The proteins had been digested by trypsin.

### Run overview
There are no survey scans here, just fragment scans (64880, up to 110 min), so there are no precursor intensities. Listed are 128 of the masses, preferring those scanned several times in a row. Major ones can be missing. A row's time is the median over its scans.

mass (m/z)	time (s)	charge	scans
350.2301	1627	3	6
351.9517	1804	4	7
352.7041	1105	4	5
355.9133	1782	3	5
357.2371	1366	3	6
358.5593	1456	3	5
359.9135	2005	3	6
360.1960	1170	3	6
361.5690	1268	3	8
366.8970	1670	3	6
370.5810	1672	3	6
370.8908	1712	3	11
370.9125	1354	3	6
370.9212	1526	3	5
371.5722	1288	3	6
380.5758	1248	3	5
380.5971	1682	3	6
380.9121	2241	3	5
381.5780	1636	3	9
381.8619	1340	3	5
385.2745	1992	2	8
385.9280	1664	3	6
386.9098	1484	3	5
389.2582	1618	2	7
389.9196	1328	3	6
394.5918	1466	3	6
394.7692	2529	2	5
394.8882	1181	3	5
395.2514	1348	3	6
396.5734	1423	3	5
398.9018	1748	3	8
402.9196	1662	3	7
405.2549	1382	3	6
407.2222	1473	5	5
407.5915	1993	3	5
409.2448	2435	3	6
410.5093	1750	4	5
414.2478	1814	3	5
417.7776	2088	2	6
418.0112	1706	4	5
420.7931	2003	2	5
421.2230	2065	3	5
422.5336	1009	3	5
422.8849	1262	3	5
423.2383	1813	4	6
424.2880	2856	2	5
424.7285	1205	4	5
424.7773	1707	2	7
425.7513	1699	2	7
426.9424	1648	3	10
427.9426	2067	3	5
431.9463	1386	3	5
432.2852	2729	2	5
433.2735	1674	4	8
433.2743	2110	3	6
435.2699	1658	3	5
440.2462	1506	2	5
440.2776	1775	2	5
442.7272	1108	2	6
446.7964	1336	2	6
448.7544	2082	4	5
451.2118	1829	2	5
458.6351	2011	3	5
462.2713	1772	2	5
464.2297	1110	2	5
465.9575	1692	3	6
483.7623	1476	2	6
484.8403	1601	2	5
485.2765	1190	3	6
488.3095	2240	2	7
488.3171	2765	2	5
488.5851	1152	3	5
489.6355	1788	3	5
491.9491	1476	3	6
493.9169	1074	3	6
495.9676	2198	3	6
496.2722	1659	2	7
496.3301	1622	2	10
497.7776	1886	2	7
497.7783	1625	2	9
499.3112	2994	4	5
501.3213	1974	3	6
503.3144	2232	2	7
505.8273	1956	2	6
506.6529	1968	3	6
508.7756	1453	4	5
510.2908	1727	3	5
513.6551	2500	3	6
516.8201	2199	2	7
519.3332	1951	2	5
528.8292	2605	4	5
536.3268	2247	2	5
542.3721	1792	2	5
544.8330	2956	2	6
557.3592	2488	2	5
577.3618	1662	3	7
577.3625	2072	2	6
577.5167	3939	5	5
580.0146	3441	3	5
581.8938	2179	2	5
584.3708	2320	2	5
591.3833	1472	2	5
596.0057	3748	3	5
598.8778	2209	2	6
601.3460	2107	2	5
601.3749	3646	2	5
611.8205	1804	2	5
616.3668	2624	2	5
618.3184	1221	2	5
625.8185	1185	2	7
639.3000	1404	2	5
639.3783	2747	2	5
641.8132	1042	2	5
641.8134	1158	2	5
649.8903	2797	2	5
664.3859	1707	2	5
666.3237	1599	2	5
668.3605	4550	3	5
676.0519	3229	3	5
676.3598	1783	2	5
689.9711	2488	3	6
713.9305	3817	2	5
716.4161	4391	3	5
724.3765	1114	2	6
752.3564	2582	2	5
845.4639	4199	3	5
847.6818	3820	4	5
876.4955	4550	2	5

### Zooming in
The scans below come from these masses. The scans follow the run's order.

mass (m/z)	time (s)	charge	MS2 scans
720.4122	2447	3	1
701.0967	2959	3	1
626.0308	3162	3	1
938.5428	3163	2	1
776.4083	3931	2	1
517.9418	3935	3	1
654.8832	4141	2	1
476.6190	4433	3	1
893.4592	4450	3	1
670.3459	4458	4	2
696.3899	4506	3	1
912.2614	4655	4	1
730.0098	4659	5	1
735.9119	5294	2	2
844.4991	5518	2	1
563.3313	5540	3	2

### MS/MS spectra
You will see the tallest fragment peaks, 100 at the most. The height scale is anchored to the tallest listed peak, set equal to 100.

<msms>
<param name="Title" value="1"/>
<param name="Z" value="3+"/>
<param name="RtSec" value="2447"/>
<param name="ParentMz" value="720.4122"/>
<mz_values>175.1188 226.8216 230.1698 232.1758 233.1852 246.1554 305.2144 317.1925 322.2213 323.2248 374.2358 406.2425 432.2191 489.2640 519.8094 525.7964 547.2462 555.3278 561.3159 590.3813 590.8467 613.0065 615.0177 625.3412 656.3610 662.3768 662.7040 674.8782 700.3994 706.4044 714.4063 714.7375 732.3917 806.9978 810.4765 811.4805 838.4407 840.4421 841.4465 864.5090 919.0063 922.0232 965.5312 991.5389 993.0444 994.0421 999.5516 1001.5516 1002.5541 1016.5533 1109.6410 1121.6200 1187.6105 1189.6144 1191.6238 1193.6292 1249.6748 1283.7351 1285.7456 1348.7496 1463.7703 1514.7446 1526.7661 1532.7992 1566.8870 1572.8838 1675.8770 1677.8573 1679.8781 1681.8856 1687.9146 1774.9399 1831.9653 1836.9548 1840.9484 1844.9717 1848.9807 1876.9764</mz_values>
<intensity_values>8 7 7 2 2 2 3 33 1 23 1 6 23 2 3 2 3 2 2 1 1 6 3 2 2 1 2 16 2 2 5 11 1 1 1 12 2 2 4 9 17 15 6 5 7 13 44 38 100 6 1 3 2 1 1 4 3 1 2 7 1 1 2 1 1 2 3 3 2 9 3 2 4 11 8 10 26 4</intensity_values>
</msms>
Plausible peptides: not identified

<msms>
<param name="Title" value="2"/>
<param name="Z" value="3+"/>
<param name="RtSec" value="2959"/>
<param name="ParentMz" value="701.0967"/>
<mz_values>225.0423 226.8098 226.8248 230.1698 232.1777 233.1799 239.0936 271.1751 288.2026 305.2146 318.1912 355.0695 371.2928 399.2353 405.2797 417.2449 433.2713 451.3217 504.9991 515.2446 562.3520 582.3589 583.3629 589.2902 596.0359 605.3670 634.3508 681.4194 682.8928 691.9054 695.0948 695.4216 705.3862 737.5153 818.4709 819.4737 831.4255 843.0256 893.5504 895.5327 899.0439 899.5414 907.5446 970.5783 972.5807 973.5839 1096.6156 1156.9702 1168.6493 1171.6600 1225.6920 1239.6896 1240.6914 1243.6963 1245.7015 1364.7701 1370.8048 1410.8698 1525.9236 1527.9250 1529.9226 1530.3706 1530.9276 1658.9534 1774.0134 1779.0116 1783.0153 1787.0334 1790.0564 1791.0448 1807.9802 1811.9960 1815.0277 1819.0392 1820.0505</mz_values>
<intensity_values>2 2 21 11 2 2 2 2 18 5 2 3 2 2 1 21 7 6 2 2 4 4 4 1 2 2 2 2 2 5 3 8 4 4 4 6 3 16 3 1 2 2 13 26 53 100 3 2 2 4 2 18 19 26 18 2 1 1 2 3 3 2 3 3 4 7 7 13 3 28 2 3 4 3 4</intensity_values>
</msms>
Plausible peptides:
* (+304.21)-K(+304.21)K(+304.21)TELGDELR (98%)
Peak identities: y2-17 at 271.1751 | y2 at 288.2026 | intact tag at 305.2146 | y3-18 at 399.2353 | y3 at 417.2449 | y4-17 at 515.2446 | y5 at 589.2902 | y9^2 at 682.8928 | parent-18^3 at 695.0948 | parent-17^3 at 695.4216 | b1 at 737.5153 | y7 at 831.4255 | b7^2 at 843.0256 | b8^2 at 907.5446 | y9 at 1364.7701

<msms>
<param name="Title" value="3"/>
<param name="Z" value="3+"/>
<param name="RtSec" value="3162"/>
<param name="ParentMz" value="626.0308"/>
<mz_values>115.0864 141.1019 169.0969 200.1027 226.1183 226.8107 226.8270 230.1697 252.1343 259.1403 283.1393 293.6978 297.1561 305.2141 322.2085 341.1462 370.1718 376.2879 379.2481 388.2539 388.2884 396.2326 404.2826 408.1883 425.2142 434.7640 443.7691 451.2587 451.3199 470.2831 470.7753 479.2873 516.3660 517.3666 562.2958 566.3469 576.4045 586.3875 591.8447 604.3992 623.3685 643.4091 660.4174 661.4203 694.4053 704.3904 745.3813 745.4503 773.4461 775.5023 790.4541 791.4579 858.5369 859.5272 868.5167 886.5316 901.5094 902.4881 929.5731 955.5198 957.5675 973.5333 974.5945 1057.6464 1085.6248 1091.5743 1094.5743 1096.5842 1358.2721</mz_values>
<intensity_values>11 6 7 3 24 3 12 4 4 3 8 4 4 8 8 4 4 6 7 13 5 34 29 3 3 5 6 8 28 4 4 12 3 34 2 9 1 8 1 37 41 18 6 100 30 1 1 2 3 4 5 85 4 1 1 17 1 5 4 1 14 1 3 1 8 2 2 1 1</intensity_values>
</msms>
Plausible peptides:
* (+304.21)-VLSGPQAQPAGDK(+304.21) (99%)
Peak identities: int(PA-28) at 141.1019 | int(PA) at 169.0969 | int(QA) at 200.1027 | int(PQ) at 226.1183 | int(GPQ) at 283.1393 | int(PQA) at 297.1561 | intact tag at 305.2141 | int(PAGD) at 341.1462 | int(SGPQ) at 370.1718 | a1 at 376.2879 | y5^2 at 396.2326 | b1 at 404.2826 | int(PQAQ) at 425.2142 | y6-18^2 at 451.2587 | y1 at 451.3199 | b2 at 517.3666 | y2 at 566.3469 | a3 at 576.4045 | b3-18 at 586.3875 | b3 at 604.3992 | y3 at 623.3685 | b4-18 at 643.4091 | b4 at 661.4203 | y4 at 694.4053 | y5-18 at 773.4461 | y5 at 791.4579 | a6 at 858.5369 | b6-18 at 868.5167 | b6 at 886.5316 | y6-18 at 901.5094 | y6-17 at 902.4881 | a7 at 929.5731 | b7 at 957.5675 | y7-17 at 973.5333 | b8 at 1085.6248

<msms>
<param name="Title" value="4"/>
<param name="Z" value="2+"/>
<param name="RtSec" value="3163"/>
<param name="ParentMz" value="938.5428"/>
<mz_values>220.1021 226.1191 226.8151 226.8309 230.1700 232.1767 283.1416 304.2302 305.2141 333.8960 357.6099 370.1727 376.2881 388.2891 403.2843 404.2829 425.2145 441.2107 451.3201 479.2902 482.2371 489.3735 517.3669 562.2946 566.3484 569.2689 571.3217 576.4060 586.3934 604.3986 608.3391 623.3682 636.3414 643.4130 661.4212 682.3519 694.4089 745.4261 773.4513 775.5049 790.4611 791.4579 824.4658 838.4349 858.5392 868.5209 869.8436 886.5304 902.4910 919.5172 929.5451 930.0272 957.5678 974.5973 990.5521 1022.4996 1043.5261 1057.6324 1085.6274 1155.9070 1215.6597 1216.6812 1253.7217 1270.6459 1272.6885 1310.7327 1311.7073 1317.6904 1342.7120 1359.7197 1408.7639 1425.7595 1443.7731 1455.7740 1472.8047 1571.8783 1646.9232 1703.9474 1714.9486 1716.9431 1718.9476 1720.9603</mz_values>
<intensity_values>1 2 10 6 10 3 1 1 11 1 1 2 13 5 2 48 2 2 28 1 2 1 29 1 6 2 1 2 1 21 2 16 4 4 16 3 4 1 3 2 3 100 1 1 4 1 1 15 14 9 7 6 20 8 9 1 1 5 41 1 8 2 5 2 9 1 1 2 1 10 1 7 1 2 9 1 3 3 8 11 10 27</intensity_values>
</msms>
Same neutral mass as scan 3, at another charge and at about the same time. Recurring here: that scan's b6, b7, b8, y1, y2, y3, y4 and y5.
Plausible peptides:
* (+304.21)-VLSGPQAQPAGDK(+304.21) (99%)
Peak identities: int(PQ) at 226.1191 | int(GPQ) at 283.1416 | intact tag at 305.2141 | int(SGPQ) at 370.1727 | a1 at 376.2881 | b1 at 404.2829 | int(PQAQ) at 425.2145 | y1 at 451.3201 | a2 at 489.3735 | b2 at 517.3669 | y2 at 566.3484 | a3 at 576.4060 | b3-18 at 586.3934 | b3 at 604.3986 | y9^2 at 608.3391 | y3 at 623.3682 | b4-18 at 643.4130 | b4 at 661.4212 | y4 at 694.4089 | y5-18 at 773.4513 | y5 at 791.4579 | a6 at 858.5392 | b6-18 at 868.5209 | b6 at 886.5304 | y6-17 at 902.4910 | y6 at 919.5172 | parent-18^2 at 929.5451 | parent-17^2 at 930.0272 | b7 at 957.5678 | y7 at 990.5521 | a8 at 1057.6324 | b8 at 1085.6274 | y9 at 1215.6597 | b10 at 1253.7217 | y10 at 1272.6885 | b11 at 1310.7327 | y11 at 1359.7197 | b12 at 1425.7595 | y12-17 at 1455.7740 | y12 at 1472.8047

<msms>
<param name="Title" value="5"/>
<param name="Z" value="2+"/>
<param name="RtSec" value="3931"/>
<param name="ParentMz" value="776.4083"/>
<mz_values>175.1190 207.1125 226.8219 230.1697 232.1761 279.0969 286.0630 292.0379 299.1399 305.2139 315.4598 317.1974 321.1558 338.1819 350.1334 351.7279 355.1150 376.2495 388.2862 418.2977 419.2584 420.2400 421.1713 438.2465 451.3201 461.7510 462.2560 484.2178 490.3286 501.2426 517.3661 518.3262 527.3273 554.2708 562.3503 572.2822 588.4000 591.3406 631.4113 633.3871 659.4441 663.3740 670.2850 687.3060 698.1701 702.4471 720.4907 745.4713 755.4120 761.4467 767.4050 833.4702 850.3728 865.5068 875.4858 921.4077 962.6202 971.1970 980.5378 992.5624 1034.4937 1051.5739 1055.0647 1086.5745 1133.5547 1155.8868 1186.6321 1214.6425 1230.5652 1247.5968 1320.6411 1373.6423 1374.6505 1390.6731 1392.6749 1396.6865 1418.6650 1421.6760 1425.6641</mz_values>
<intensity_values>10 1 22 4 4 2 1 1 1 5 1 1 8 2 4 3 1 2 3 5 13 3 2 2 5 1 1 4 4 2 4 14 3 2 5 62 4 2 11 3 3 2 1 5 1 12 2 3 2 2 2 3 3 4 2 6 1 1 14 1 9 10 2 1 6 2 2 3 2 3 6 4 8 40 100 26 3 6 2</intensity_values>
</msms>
Plausible peptides:
* (+304.21)-NVLAYDAYYR (99%)
Peak identities: y1 at 175.1190 | intact tag at 305.2139 | y2-17 at 321.1558 | y2 at 338.1819 | int(AYD) at 350.1334 | b1 at 419.2584 | int(AYDA) at 421.1713 | y3-17 at 484.2178 | a2 at 490.3286 | y3 at 501.2426 | b2 at 518.3262 | y4-18 at 554.2708 | y4 at 572.2822 | b3 at 631.4113 | y5-17 at 670.2850 | y5 at 687.3060 | b4 at 702.4471 | parent-18^2 at 767.4050 | y6 at 850.3728 | b5 at 865.5068 | y7 at 921.4077 | b6 at 980.5378 | y8 at 1034.4937 | b7 at 1051.5739 | y9 at 1133.5547 | b8 at 1214.6425
Probably mixed in: (+304.21)-SQAIEGLVK(+304.21) (2+), giving y1 at 451.3201 | b3 at 591.3406 | y4 at 720.4907 | b5 at 833.4702 | y6 at 962.6202

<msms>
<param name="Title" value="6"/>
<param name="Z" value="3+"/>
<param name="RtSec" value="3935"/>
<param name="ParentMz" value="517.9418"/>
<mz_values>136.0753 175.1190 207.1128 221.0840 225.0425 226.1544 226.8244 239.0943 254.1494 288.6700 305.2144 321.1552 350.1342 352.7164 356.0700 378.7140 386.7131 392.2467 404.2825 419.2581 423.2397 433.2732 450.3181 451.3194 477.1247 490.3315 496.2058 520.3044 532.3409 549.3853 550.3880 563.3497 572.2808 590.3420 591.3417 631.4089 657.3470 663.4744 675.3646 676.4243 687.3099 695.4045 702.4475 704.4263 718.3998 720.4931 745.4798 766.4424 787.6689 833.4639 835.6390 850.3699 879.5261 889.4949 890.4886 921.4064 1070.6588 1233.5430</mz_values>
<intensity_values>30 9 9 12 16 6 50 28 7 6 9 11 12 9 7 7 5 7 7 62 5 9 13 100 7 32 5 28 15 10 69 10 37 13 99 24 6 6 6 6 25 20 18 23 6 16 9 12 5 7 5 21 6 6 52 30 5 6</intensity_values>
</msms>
The same neutral mass as scan 5, at another charge and at about the same time. The peaks in common include scan 5's b1, b3, b4, y1, y4, y5, y6 and y7.
Plausible peptides:
* (+304.21)-NVLAYDAYYR (95%)
Peak identities: Imm-Y at 136.0753 | y1 at 175.1190 | intact tag at 305.2144 | y2-17 at 321.1552 | int(AYD) at 350.1342 | b1 at 419.2581 | a2 at 490.3315 | y4 at 572.2808 | b3 at 631.4089 | y5 at 687.3099 | b4 at 702.4475 | y6 at 850.3699 | y7 at 921.4064
Probably mixed in: (+304.21)-SQAIEGLVK(+304.21) (3+), giving y1 at 451.3194 | b2 at 520.3044 | y2 at 550.3880 | b3 at 591.3417 | y3 at 663.4744 | b4 at 704.4263 | y4 at 720.4931 | b5 at 833.4639 | b6 at 890.4886

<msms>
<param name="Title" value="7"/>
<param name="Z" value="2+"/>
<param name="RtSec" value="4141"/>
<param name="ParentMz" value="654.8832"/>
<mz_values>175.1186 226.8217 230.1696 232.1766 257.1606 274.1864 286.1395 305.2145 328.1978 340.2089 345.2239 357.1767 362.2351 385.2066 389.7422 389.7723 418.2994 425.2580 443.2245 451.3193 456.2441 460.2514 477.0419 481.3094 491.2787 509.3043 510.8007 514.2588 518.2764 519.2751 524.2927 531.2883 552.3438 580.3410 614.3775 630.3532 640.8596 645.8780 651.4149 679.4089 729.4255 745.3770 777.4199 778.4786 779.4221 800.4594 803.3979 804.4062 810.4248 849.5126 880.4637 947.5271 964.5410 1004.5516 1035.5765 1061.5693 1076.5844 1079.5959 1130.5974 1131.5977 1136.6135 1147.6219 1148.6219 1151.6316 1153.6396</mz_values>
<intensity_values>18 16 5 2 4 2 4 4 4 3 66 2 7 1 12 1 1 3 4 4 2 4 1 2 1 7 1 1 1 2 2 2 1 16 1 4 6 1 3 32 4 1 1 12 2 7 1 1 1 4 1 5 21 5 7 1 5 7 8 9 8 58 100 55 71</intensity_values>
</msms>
Plausible peptides:
* (+304.21)-GFAVVADAVR (99%)
Peak identities: y1 at 175.1186 | y2-17 at 257.1606 | y2 at 274.1864 | int(VAD) at 286.1395 | intact tag at 305.2145 | y3-17 at 328.1978 | y3 at 345.2239 | int(VADA) at 357.1767 | b1 at 362.2351 | int(VVAD) at 385.2066 | y4-17 at 443.2245 | y4 at 460.2514 | a2 at 481.3094 | b2 at 509.3043 | y5-17 at 514.2588 | y5 at 531.2883 | a3 at 552.3438 | b3 at 580.3410 | y6 at 630.3532 | parent-18^2 at 645.8780 | a4 at 651.4149 | b4 at 679.4089 | y7 at 729.4255 | b5 at 778.4786 | y8 at 800.4594 | b6 at 849.5126 | y9 at 947.5271 | b7 at 964.5410 | b8 at 1035.5765

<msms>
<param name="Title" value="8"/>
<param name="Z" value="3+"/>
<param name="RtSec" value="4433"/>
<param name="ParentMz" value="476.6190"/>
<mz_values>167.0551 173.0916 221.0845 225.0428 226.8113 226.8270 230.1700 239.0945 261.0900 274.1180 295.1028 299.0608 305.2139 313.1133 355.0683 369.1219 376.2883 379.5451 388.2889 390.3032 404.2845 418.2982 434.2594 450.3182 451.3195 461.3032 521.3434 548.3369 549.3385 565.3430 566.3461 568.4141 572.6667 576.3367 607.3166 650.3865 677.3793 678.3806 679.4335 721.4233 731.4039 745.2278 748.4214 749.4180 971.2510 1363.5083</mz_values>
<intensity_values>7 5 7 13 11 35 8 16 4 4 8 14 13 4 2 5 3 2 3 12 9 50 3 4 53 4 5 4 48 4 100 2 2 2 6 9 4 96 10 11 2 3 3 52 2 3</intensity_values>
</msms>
Plausible peptides:
* (+304.21)-LMEALDK(+304.21) (98%)
Peak identities: int(ME) at 261.0900 | intact tag at 305.2139 | a1 at 390.3032 | b1 at 418.2982 | y1 at 451.3195 | a2 at 521.3434 | y2-18 at 548.3369 | b2 at 549.3385 | y2 at 566.3461 | a3 at 650.3865 | b3 at 678.3806 | y3 at 679.4335 | a4 at 721.4233 | b4-18 at 731.4039 | b4 at 749.4180

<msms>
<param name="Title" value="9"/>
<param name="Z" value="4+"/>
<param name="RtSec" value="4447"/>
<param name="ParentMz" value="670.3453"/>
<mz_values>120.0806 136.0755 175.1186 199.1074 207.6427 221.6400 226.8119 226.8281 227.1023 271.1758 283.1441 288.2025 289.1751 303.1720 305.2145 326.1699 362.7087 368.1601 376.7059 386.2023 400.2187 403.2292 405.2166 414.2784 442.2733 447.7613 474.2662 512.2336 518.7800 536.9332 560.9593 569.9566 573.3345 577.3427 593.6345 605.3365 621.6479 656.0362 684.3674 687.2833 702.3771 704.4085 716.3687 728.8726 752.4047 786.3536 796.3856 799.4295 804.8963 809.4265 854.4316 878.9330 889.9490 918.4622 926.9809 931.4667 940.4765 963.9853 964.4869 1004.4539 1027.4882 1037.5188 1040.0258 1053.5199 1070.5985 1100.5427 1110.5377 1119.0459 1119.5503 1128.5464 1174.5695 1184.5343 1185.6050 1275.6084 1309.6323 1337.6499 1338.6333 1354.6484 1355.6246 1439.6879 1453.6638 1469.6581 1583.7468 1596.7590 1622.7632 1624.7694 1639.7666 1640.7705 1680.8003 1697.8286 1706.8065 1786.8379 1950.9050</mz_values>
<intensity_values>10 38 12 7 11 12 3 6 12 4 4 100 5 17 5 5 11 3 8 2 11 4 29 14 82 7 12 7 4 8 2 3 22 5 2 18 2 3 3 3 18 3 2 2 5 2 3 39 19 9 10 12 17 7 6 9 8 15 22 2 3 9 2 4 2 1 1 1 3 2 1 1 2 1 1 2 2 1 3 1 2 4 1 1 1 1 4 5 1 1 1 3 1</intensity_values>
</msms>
Plausible peptides:
* (+304.21)-HYFGINWDRDVATPEVADIR (99%)
Peak identities: Imm-F at 120.0806 | Imm-Y at 136.0755 | y1 at 175.1186 | int(TP) at 199.1074 | b1^2 at 221.6400 | int(PE) at 227.1023 | y2-17 at 271.1758 | y2 at 288.2025 | b2^2 at 303.1720 | intact tag at 305.2145 | int(PEV) at 326.1699 | int(YFG) at 368.1601 | b3^2 at 376.7059 | y3-17 at 386.2023 | y7^2 at 400.2187 | y3 at 403.2292 | b4^2 at 405.2166 | a1 at 414.2784 | b1 at 442.2733 | y4 at 474.2662 | int(PEVAD) at 512.2336 | b6^2 at 518.7800 | b10^3 at 536.9332 | b11^3 at 569.9566 | y5 at 573.3345 | a2 at 577.3427 | b12^3 at 593.6345 | b2 at 605.3365 | y6-18 at 684.3674 | y6 at 702.3771 | y13^2 at 728.8726 | b3 at 752.4047 | b10-17^2 at 796.3856 | y7 at 799.4295 | b10^2 at 804.8963 | b4 at 809.4265 | b11^2 at 854.4316 | y15^2 at 878.9330 | b12^2 at 889.9490 | b13-18^2 at 931.4667 | b13^2 at 940.4765 | y17^2 at 963.9853 | y17^2 isotope at 964.4869 | y18^2 at 1037.5188 | b15^2 at 1053.5199 | y19-17^2 at 1110.5377 | y19^2 at 1119.0459 | y19^2 isotope at 1119.5503 | y11 at 1185.6050 | b8 at 1337.6499

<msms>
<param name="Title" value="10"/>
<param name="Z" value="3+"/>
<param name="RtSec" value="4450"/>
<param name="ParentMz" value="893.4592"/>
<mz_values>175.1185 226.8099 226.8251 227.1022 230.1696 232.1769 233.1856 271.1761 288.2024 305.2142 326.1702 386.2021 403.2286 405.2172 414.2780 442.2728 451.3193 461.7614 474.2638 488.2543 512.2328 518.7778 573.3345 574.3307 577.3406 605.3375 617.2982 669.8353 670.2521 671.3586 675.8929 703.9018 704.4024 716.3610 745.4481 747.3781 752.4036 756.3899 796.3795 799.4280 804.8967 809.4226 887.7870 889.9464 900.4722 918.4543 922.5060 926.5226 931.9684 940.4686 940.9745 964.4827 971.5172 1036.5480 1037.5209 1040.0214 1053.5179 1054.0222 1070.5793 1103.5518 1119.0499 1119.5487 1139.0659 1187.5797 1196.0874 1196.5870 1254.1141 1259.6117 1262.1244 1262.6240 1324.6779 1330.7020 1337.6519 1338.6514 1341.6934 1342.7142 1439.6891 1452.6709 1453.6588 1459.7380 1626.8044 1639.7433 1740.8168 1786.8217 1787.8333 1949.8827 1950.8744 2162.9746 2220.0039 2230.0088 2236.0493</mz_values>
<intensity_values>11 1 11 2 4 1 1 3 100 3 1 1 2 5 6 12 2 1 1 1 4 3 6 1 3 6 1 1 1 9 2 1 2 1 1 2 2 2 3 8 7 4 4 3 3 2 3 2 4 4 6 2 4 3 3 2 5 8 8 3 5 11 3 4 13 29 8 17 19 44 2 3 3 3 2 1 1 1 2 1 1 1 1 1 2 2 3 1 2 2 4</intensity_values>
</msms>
Same neutral mass as scan 9, at another charge and at about the same time. The peaks in common include that scan's y1, y2, y3, y4, y5, y7, y18^2 and y19^2.
Plausible peptides:
* (+304.21)-HYFGINWDRDVATPEVADIR (99%)
Peak identities: y1 at 175.1185 | int(PE) at 227.1022 | y2-17 at 271.1761 | y2 at 288.2024 | intact tag at 305.2142 | int(PEV) at 326.1702 | y3-17 at 386.2021 | y3 at 403.2286 | b4^2 at 405.2172 | a1 at 414.2780 | b1 at 442.2728 | b5^2 at 461.7614 | y4 at 474.2638 | int(PEVAD) at 512.2328 | b6^2 at 518.7778 | y5 at 573.3345 | a2 at 577.3406 | b2 at 605.3375 | y12^2 at 671.3586 | b9^2 at 747.3781 | b3 at 752.4036 | b10-17^2 at 796.3795 | y7 at 799.4280 | b10^2 at 804.8967 | b4 at 809.4226 | parent-17^3 at 887.7870 | b12^2 at 889.9464 | y8 at 900.4722 | b5 at 922.5060 | b13-17^2 at 931.9684 | b13^2 at 940.4686 | b13^2 isotope at 940.9745 | y9 at 971.5172 | b6 at 1036.5480 | y18^2 at 1037.5209 | b15^2 at 1053.5179 | b15^2 isotope at 1054.0222 | y10 at 1070.5793 | y19^2 at 1119.0499 | y19^2 isotope at 1119.5487 | b18-17^2 at 1187.5797 | b18^2 at 1196.0874 | b18^2 isotope at 1196.5870 | y12-17 at 1324.6779 | b8 at 1337.6519 | b8 isotope at 1338.6514 | y12 at 1341.6934 | y13-17 at 1439.6891
Probably mixed in: (+304.21)-K(+304.21)LNQEEGMTVLLVEQNAR (3+), giving y4 at 488.2543 | y5 at 617.2982 | y6 at 716.3610 | y12 at 1330.7020

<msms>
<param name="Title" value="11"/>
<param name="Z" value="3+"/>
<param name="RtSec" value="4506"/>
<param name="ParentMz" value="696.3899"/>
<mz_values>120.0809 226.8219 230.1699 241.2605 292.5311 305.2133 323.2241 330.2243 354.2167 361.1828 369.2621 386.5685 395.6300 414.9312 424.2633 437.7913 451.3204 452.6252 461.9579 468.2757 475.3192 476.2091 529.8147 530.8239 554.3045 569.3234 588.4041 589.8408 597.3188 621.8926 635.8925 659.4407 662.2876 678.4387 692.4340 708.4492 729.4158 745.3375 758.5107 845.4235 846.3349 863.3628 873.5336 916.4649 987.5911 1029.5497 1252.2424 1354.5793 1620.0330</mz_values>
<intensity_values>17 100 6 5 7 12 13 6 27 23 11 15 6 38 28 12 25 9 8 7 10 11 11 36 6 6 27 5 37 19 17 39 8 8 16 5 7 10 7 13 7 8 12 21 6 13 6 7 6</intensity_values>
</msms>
Plausible peptides:
* (+304.21)-VAIAVDNALAYQEIHR (99%)
Peak identities: intact tag at 305.2133 | b2 at 475.3192 | y4 at 554.3045 | b3 at 588.4041 | b4 at 659.4407 | b5 at 758.5107 | y6 at 845.4235 | b6 at 873.5336 | y7 at 916.4649 | y8 at 1029.5497

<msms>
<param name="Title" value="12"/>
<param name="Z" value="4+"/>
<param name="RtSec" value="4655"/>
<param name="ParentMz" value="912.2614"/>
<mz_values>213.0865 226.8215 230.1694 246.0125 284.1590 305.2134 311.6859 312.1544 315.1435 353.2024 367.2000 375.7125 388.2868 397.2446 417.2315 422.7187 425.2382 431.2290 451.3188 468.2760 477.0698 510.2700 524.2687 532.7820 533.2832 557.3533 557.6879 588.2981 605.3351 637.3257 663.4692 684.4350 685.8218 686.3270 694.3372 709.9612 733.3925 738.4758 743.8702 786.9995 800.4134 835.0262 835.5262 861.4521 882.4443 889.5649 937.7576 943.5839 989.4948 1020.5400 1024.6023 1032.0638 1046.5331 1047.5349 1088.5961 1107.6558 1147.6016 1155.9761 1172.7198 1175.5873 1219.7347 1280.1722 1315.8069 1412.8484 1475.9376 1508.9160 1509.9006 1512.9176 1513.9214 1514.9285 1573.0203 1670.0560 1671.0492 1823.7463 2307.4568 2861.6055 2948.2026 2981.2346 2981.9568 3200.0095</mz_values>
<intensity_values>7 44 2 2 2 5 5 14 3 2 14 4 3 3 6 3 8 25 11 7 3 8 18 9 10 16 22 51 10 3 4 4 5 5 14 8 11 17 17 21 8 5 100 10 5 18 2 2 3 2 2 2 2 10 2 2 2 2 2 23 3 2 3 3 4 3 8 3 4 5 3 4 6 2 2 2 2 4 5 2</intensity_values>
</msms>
Plausible peptides:
* (+304.21)-YHQQWQPDVLYVDPPGPK(+304.21)PEVLK(+304.21) (99%)
Peak identities: int(PD) at 213.0865 | intact tag at 305.2134 | int(PDV) at 312.1544 | int(QW) at 315.1435 | b3^2 at 367.2000 | b4-17^2 at 422.7187 | int(PDVL) at 425.2382 | b4^2 at 431.2290 | y1 at 451.3188 | b1 at 468.2760 | b5^2 at 524.2687 | y10^3 at 557.3533 | y10^3 isotope at 557.6879 | b6^2 at 588.2981 | b2 at 605.3351 | y3 at 663.4692 | int(PGPK(+304.21)) at 684.4350 | b8-17^2 at 685.8218 | b8-17^2 isotope at 686.3270 | b8^2 at 694.3372 | y7^2 at 709.9612 | b3 at 733.3925 | y8^2 at 738.4758 | b9^2 at 743.8702 | y9^2 at 786.9995 | b10^2 at 800.4134 | y10^2 at 835.5262 | b4 at 861.4521 | y5 at 889.5649 | b5 at 1047.5349 | b6 at 1175.5873 | y8 at 1475.9376 | y10 at 1670.0560 | y10 isotope at 1671.0492

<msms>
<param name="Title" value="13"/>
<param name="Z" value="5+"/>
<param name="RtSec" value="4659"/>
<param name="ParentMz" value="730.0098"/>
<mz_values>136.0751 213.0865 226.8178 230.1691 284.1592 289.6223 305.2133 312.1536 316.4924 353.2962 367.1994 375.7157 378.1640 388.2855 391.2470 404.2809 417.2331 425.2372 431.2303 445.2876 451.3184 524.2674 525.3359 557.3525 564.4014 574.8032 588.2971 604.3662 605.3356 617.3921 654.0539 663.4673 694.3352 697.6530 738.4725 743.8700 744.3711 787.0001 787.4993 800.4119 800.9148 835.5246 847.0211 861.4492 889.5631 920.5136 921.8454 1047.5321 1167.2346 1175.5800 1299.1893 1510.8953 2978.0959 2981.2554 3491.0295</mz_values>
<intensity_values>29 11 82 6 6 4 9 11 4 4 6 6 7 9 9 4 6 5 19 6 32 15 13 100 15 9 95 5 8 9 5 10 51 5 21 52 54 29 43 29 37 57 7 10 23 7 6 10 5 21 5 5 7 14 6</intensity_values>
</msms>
The same neutral mass as scan 12, at another charge and at about the same time. Shared peaks include that scan's b10^2, y1, y3, y5, y8^2, y9^2, y10^2 and y10^3.
Plausible peptides:
* (+304.21)-YHQQWQPDVLYVDPPGPK(+304.21)PEVLK(+304.21) (99%)
Peak identities: Imm-Y at 136.0751 | int(PD) at 213.0865 | intact tag at 305.2133 | int(PDV) at 312.1536 | b3^2 at 367.1994 | int(YVD) at 378.1640 | int(PDVL) at 425.2372 | b4^2 at 431.2303 | y5^2 at 445.2876 | y1 at 451.3184 | b5^2 at 524.2674 | y10^3 at 557.3525 | y2 at 564.4014 | b6^2 at 588.2971 | b2 at 605.3356 | y3 at 663.4673 | b8^2 at 694.3352 | y8^2 at 738.4725 | b9^2 at 743.8700 | b9^2 isotope at 744.3711 | y9^2 at 787.0001 | y9^2 isotope at 787.4993 | b10^2 at 800.4119 | b10^2 isotope at 800.9148 | y10^2 at 835.5246 | b4 at 861.4492 | y5 at 889.5631 | b5 at 1047.5321 | b6 at 1175.5800

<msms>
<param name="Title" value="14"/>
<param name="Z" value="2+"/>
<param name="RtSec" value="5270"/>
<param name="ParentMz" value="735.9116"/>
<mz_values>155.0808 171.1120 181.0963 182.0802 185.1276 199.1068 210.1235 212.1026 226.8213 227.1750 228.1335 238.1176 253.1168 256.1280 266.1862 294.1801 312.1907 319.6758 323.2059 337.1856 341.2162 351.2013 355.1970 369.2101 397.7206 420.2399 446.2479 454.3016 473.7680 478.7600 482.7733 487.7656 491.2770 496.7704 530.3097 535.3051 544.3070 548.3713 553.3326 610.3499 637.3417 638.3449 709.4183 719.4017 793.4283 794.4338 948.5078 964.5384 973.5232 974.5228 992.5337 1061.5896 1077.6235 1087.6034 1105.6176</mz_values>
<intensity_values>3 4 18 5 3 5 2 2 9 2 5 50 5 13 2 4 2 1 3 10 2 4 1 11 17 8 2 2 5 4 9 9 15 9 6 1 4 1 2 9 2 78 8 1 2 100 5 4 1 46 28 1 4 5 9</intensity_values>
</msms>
Plausible peptides:
* (+304.21)-DAFVGPTLIAY (99%)
Peak identities: int(GP) at 155.0808 | int(PT-28) at 171.1120 | int(PT-18) at 181.0963 | y1 at 182.0802 | int(IA) at 185.1276 | int(PT) at 199.1068 | int(LI) at 227.1750 | int(GPT-18) at 238.1176 | y2 at 253.1168 | int(GPT) at 256.1280 | int(PTL-18) at 294.1801 | int(PTL) at 312.1907 | int(VGPT) at 355.1970 | int(GPTL) at 369.2101 | b1 at 420.2399 | b2 at 491.2770 | a3 at 610.3499 | b3 at 638.3449 | b4-18 at 719.4017 | b5 at 794.4338 | a7 at 964.5384 | b7-18 at 974.5228 | b7 at 992.5337 | a8 at 1077.6235 | b8-18 at 1087.6034 | b8 at 1105.6176

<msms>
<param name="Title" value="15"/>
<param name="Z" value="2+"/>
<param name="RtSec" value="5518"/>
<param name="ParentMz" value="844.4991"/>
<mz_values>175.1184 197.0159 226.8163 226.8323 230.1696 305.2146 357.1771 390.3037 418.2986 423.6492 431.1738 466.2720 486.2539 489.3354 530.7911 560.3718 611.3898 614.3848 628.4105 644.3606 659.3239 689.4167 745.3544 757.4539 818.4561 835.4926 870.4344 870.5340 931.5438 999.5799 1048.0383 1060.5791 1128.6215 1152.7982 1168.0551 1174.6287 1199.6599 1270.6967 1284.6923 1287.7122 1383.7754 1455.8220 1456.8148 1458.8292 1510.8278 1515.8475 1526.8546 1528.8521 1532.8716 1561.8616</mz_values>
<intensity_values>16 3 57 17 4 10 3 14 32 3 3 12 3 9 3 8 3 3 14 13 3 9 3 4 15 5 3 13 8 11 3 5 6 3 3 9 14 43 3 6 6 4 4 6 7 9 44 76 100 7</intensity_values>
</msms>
Plausible peptides:
* (+304.21)-IAAEEIENLLLR (99%)
Peak identities: y1 at 175.1184 | intact tag at 305.2146 | int(IEN) at 357.1771 | a1 at 390.3037 | b1 at 418.2986 | b2 at 489.3354 | b3 at 560.3718 | y5-17 at 611.3898 | y5 at 628.4105 | b4 at 689.4167 | y6 at 757.4539 | b5 at 818.4561 | parent-18^2 at 835.4926 | y7 at 870.5340 | b6 at 931.5438 | y8 at 999.5799 | b7 at 1060.5791 | y9 at 1128.6215 | b8 at 1174.6287 | y10 at 1199.6599 | y11 at 1270.6967 | b9 at 1287.7122 | b10-17 at 1383.7754

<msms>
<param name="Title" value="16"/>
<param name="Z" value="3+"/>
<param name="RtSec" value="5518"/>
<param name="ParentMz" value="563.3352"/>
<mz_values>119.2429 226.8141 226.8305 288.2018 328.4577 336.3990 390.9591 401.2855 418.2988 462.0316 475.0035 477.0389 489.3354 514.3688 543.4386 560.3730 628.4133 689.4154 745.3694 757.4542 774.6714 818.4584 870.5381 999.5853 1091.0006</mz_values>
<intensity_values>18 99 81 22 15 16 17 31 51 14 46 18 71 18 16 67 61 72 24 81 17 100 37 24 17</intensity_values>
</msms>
Same neutral mass as scan 15, in a different charge state and at about the same time. Shared peaks include that scan's b2, b3, b4, b5, y5, y6, y7 and y8.
Plausible peptides:
* (+304.21)-IAAEEIENLLLR (99%)
Peak identities: y2 at 288.2018 | y3 at 401.2855 | b1 at 418.2988 | b2 at 489.3354 | y4 at 514.3688 | b3 at 560.3730 | y5 at 628.4133 | b4 at 689.4154 | y6 at 757.4542 | b5 at 818.4584 | y7 at 870.5381 | y8 at 999.5853

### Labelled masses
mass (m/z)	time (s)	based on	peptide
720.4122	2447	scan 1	unassigned
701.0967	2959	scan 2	(+304.21)-K(+304.21)K(+304.21)TELGDELR
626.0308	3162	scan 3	(+304.21)-VLSGPQAQPAGDK(+304.21)
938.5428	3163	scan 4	(+304.21)-VLSGPQAQPAGDK(+304.21)
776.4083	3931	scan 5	(+304.21)-NVLAYDAYYR
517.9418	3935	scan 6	(+304.21)-NVLAYDAYYR
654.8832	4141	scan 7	(+304.21)-GFAVVADAVR
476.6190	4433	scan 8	(+304.21)-LMEALDK(+304.21)
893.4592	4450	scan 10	(+304.21)-HYFGINWDRDVATPEVADIR
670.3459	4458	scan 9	(+304.21)-HYFGINWDRDVATPEVADIR
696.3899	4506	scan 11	(+304.21)-VAIAVDNALAYQEIHR
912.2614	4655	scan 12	(+304.21)-YHQQWQPDVLYVDPPGPK(+304.21)PEVLK(+304.21)
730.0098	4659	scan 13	(+304.21)-YHQQWQPDVLYVDPPGPK(+304.21)PEVLK(+304.21)
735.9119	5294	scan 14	(+304.21)-DAFVGPTLIAY
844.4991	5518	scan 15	(+304.21)-IAAEEIENLLLR
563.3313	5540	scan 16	(+304.21)-IAAEEIENLLLR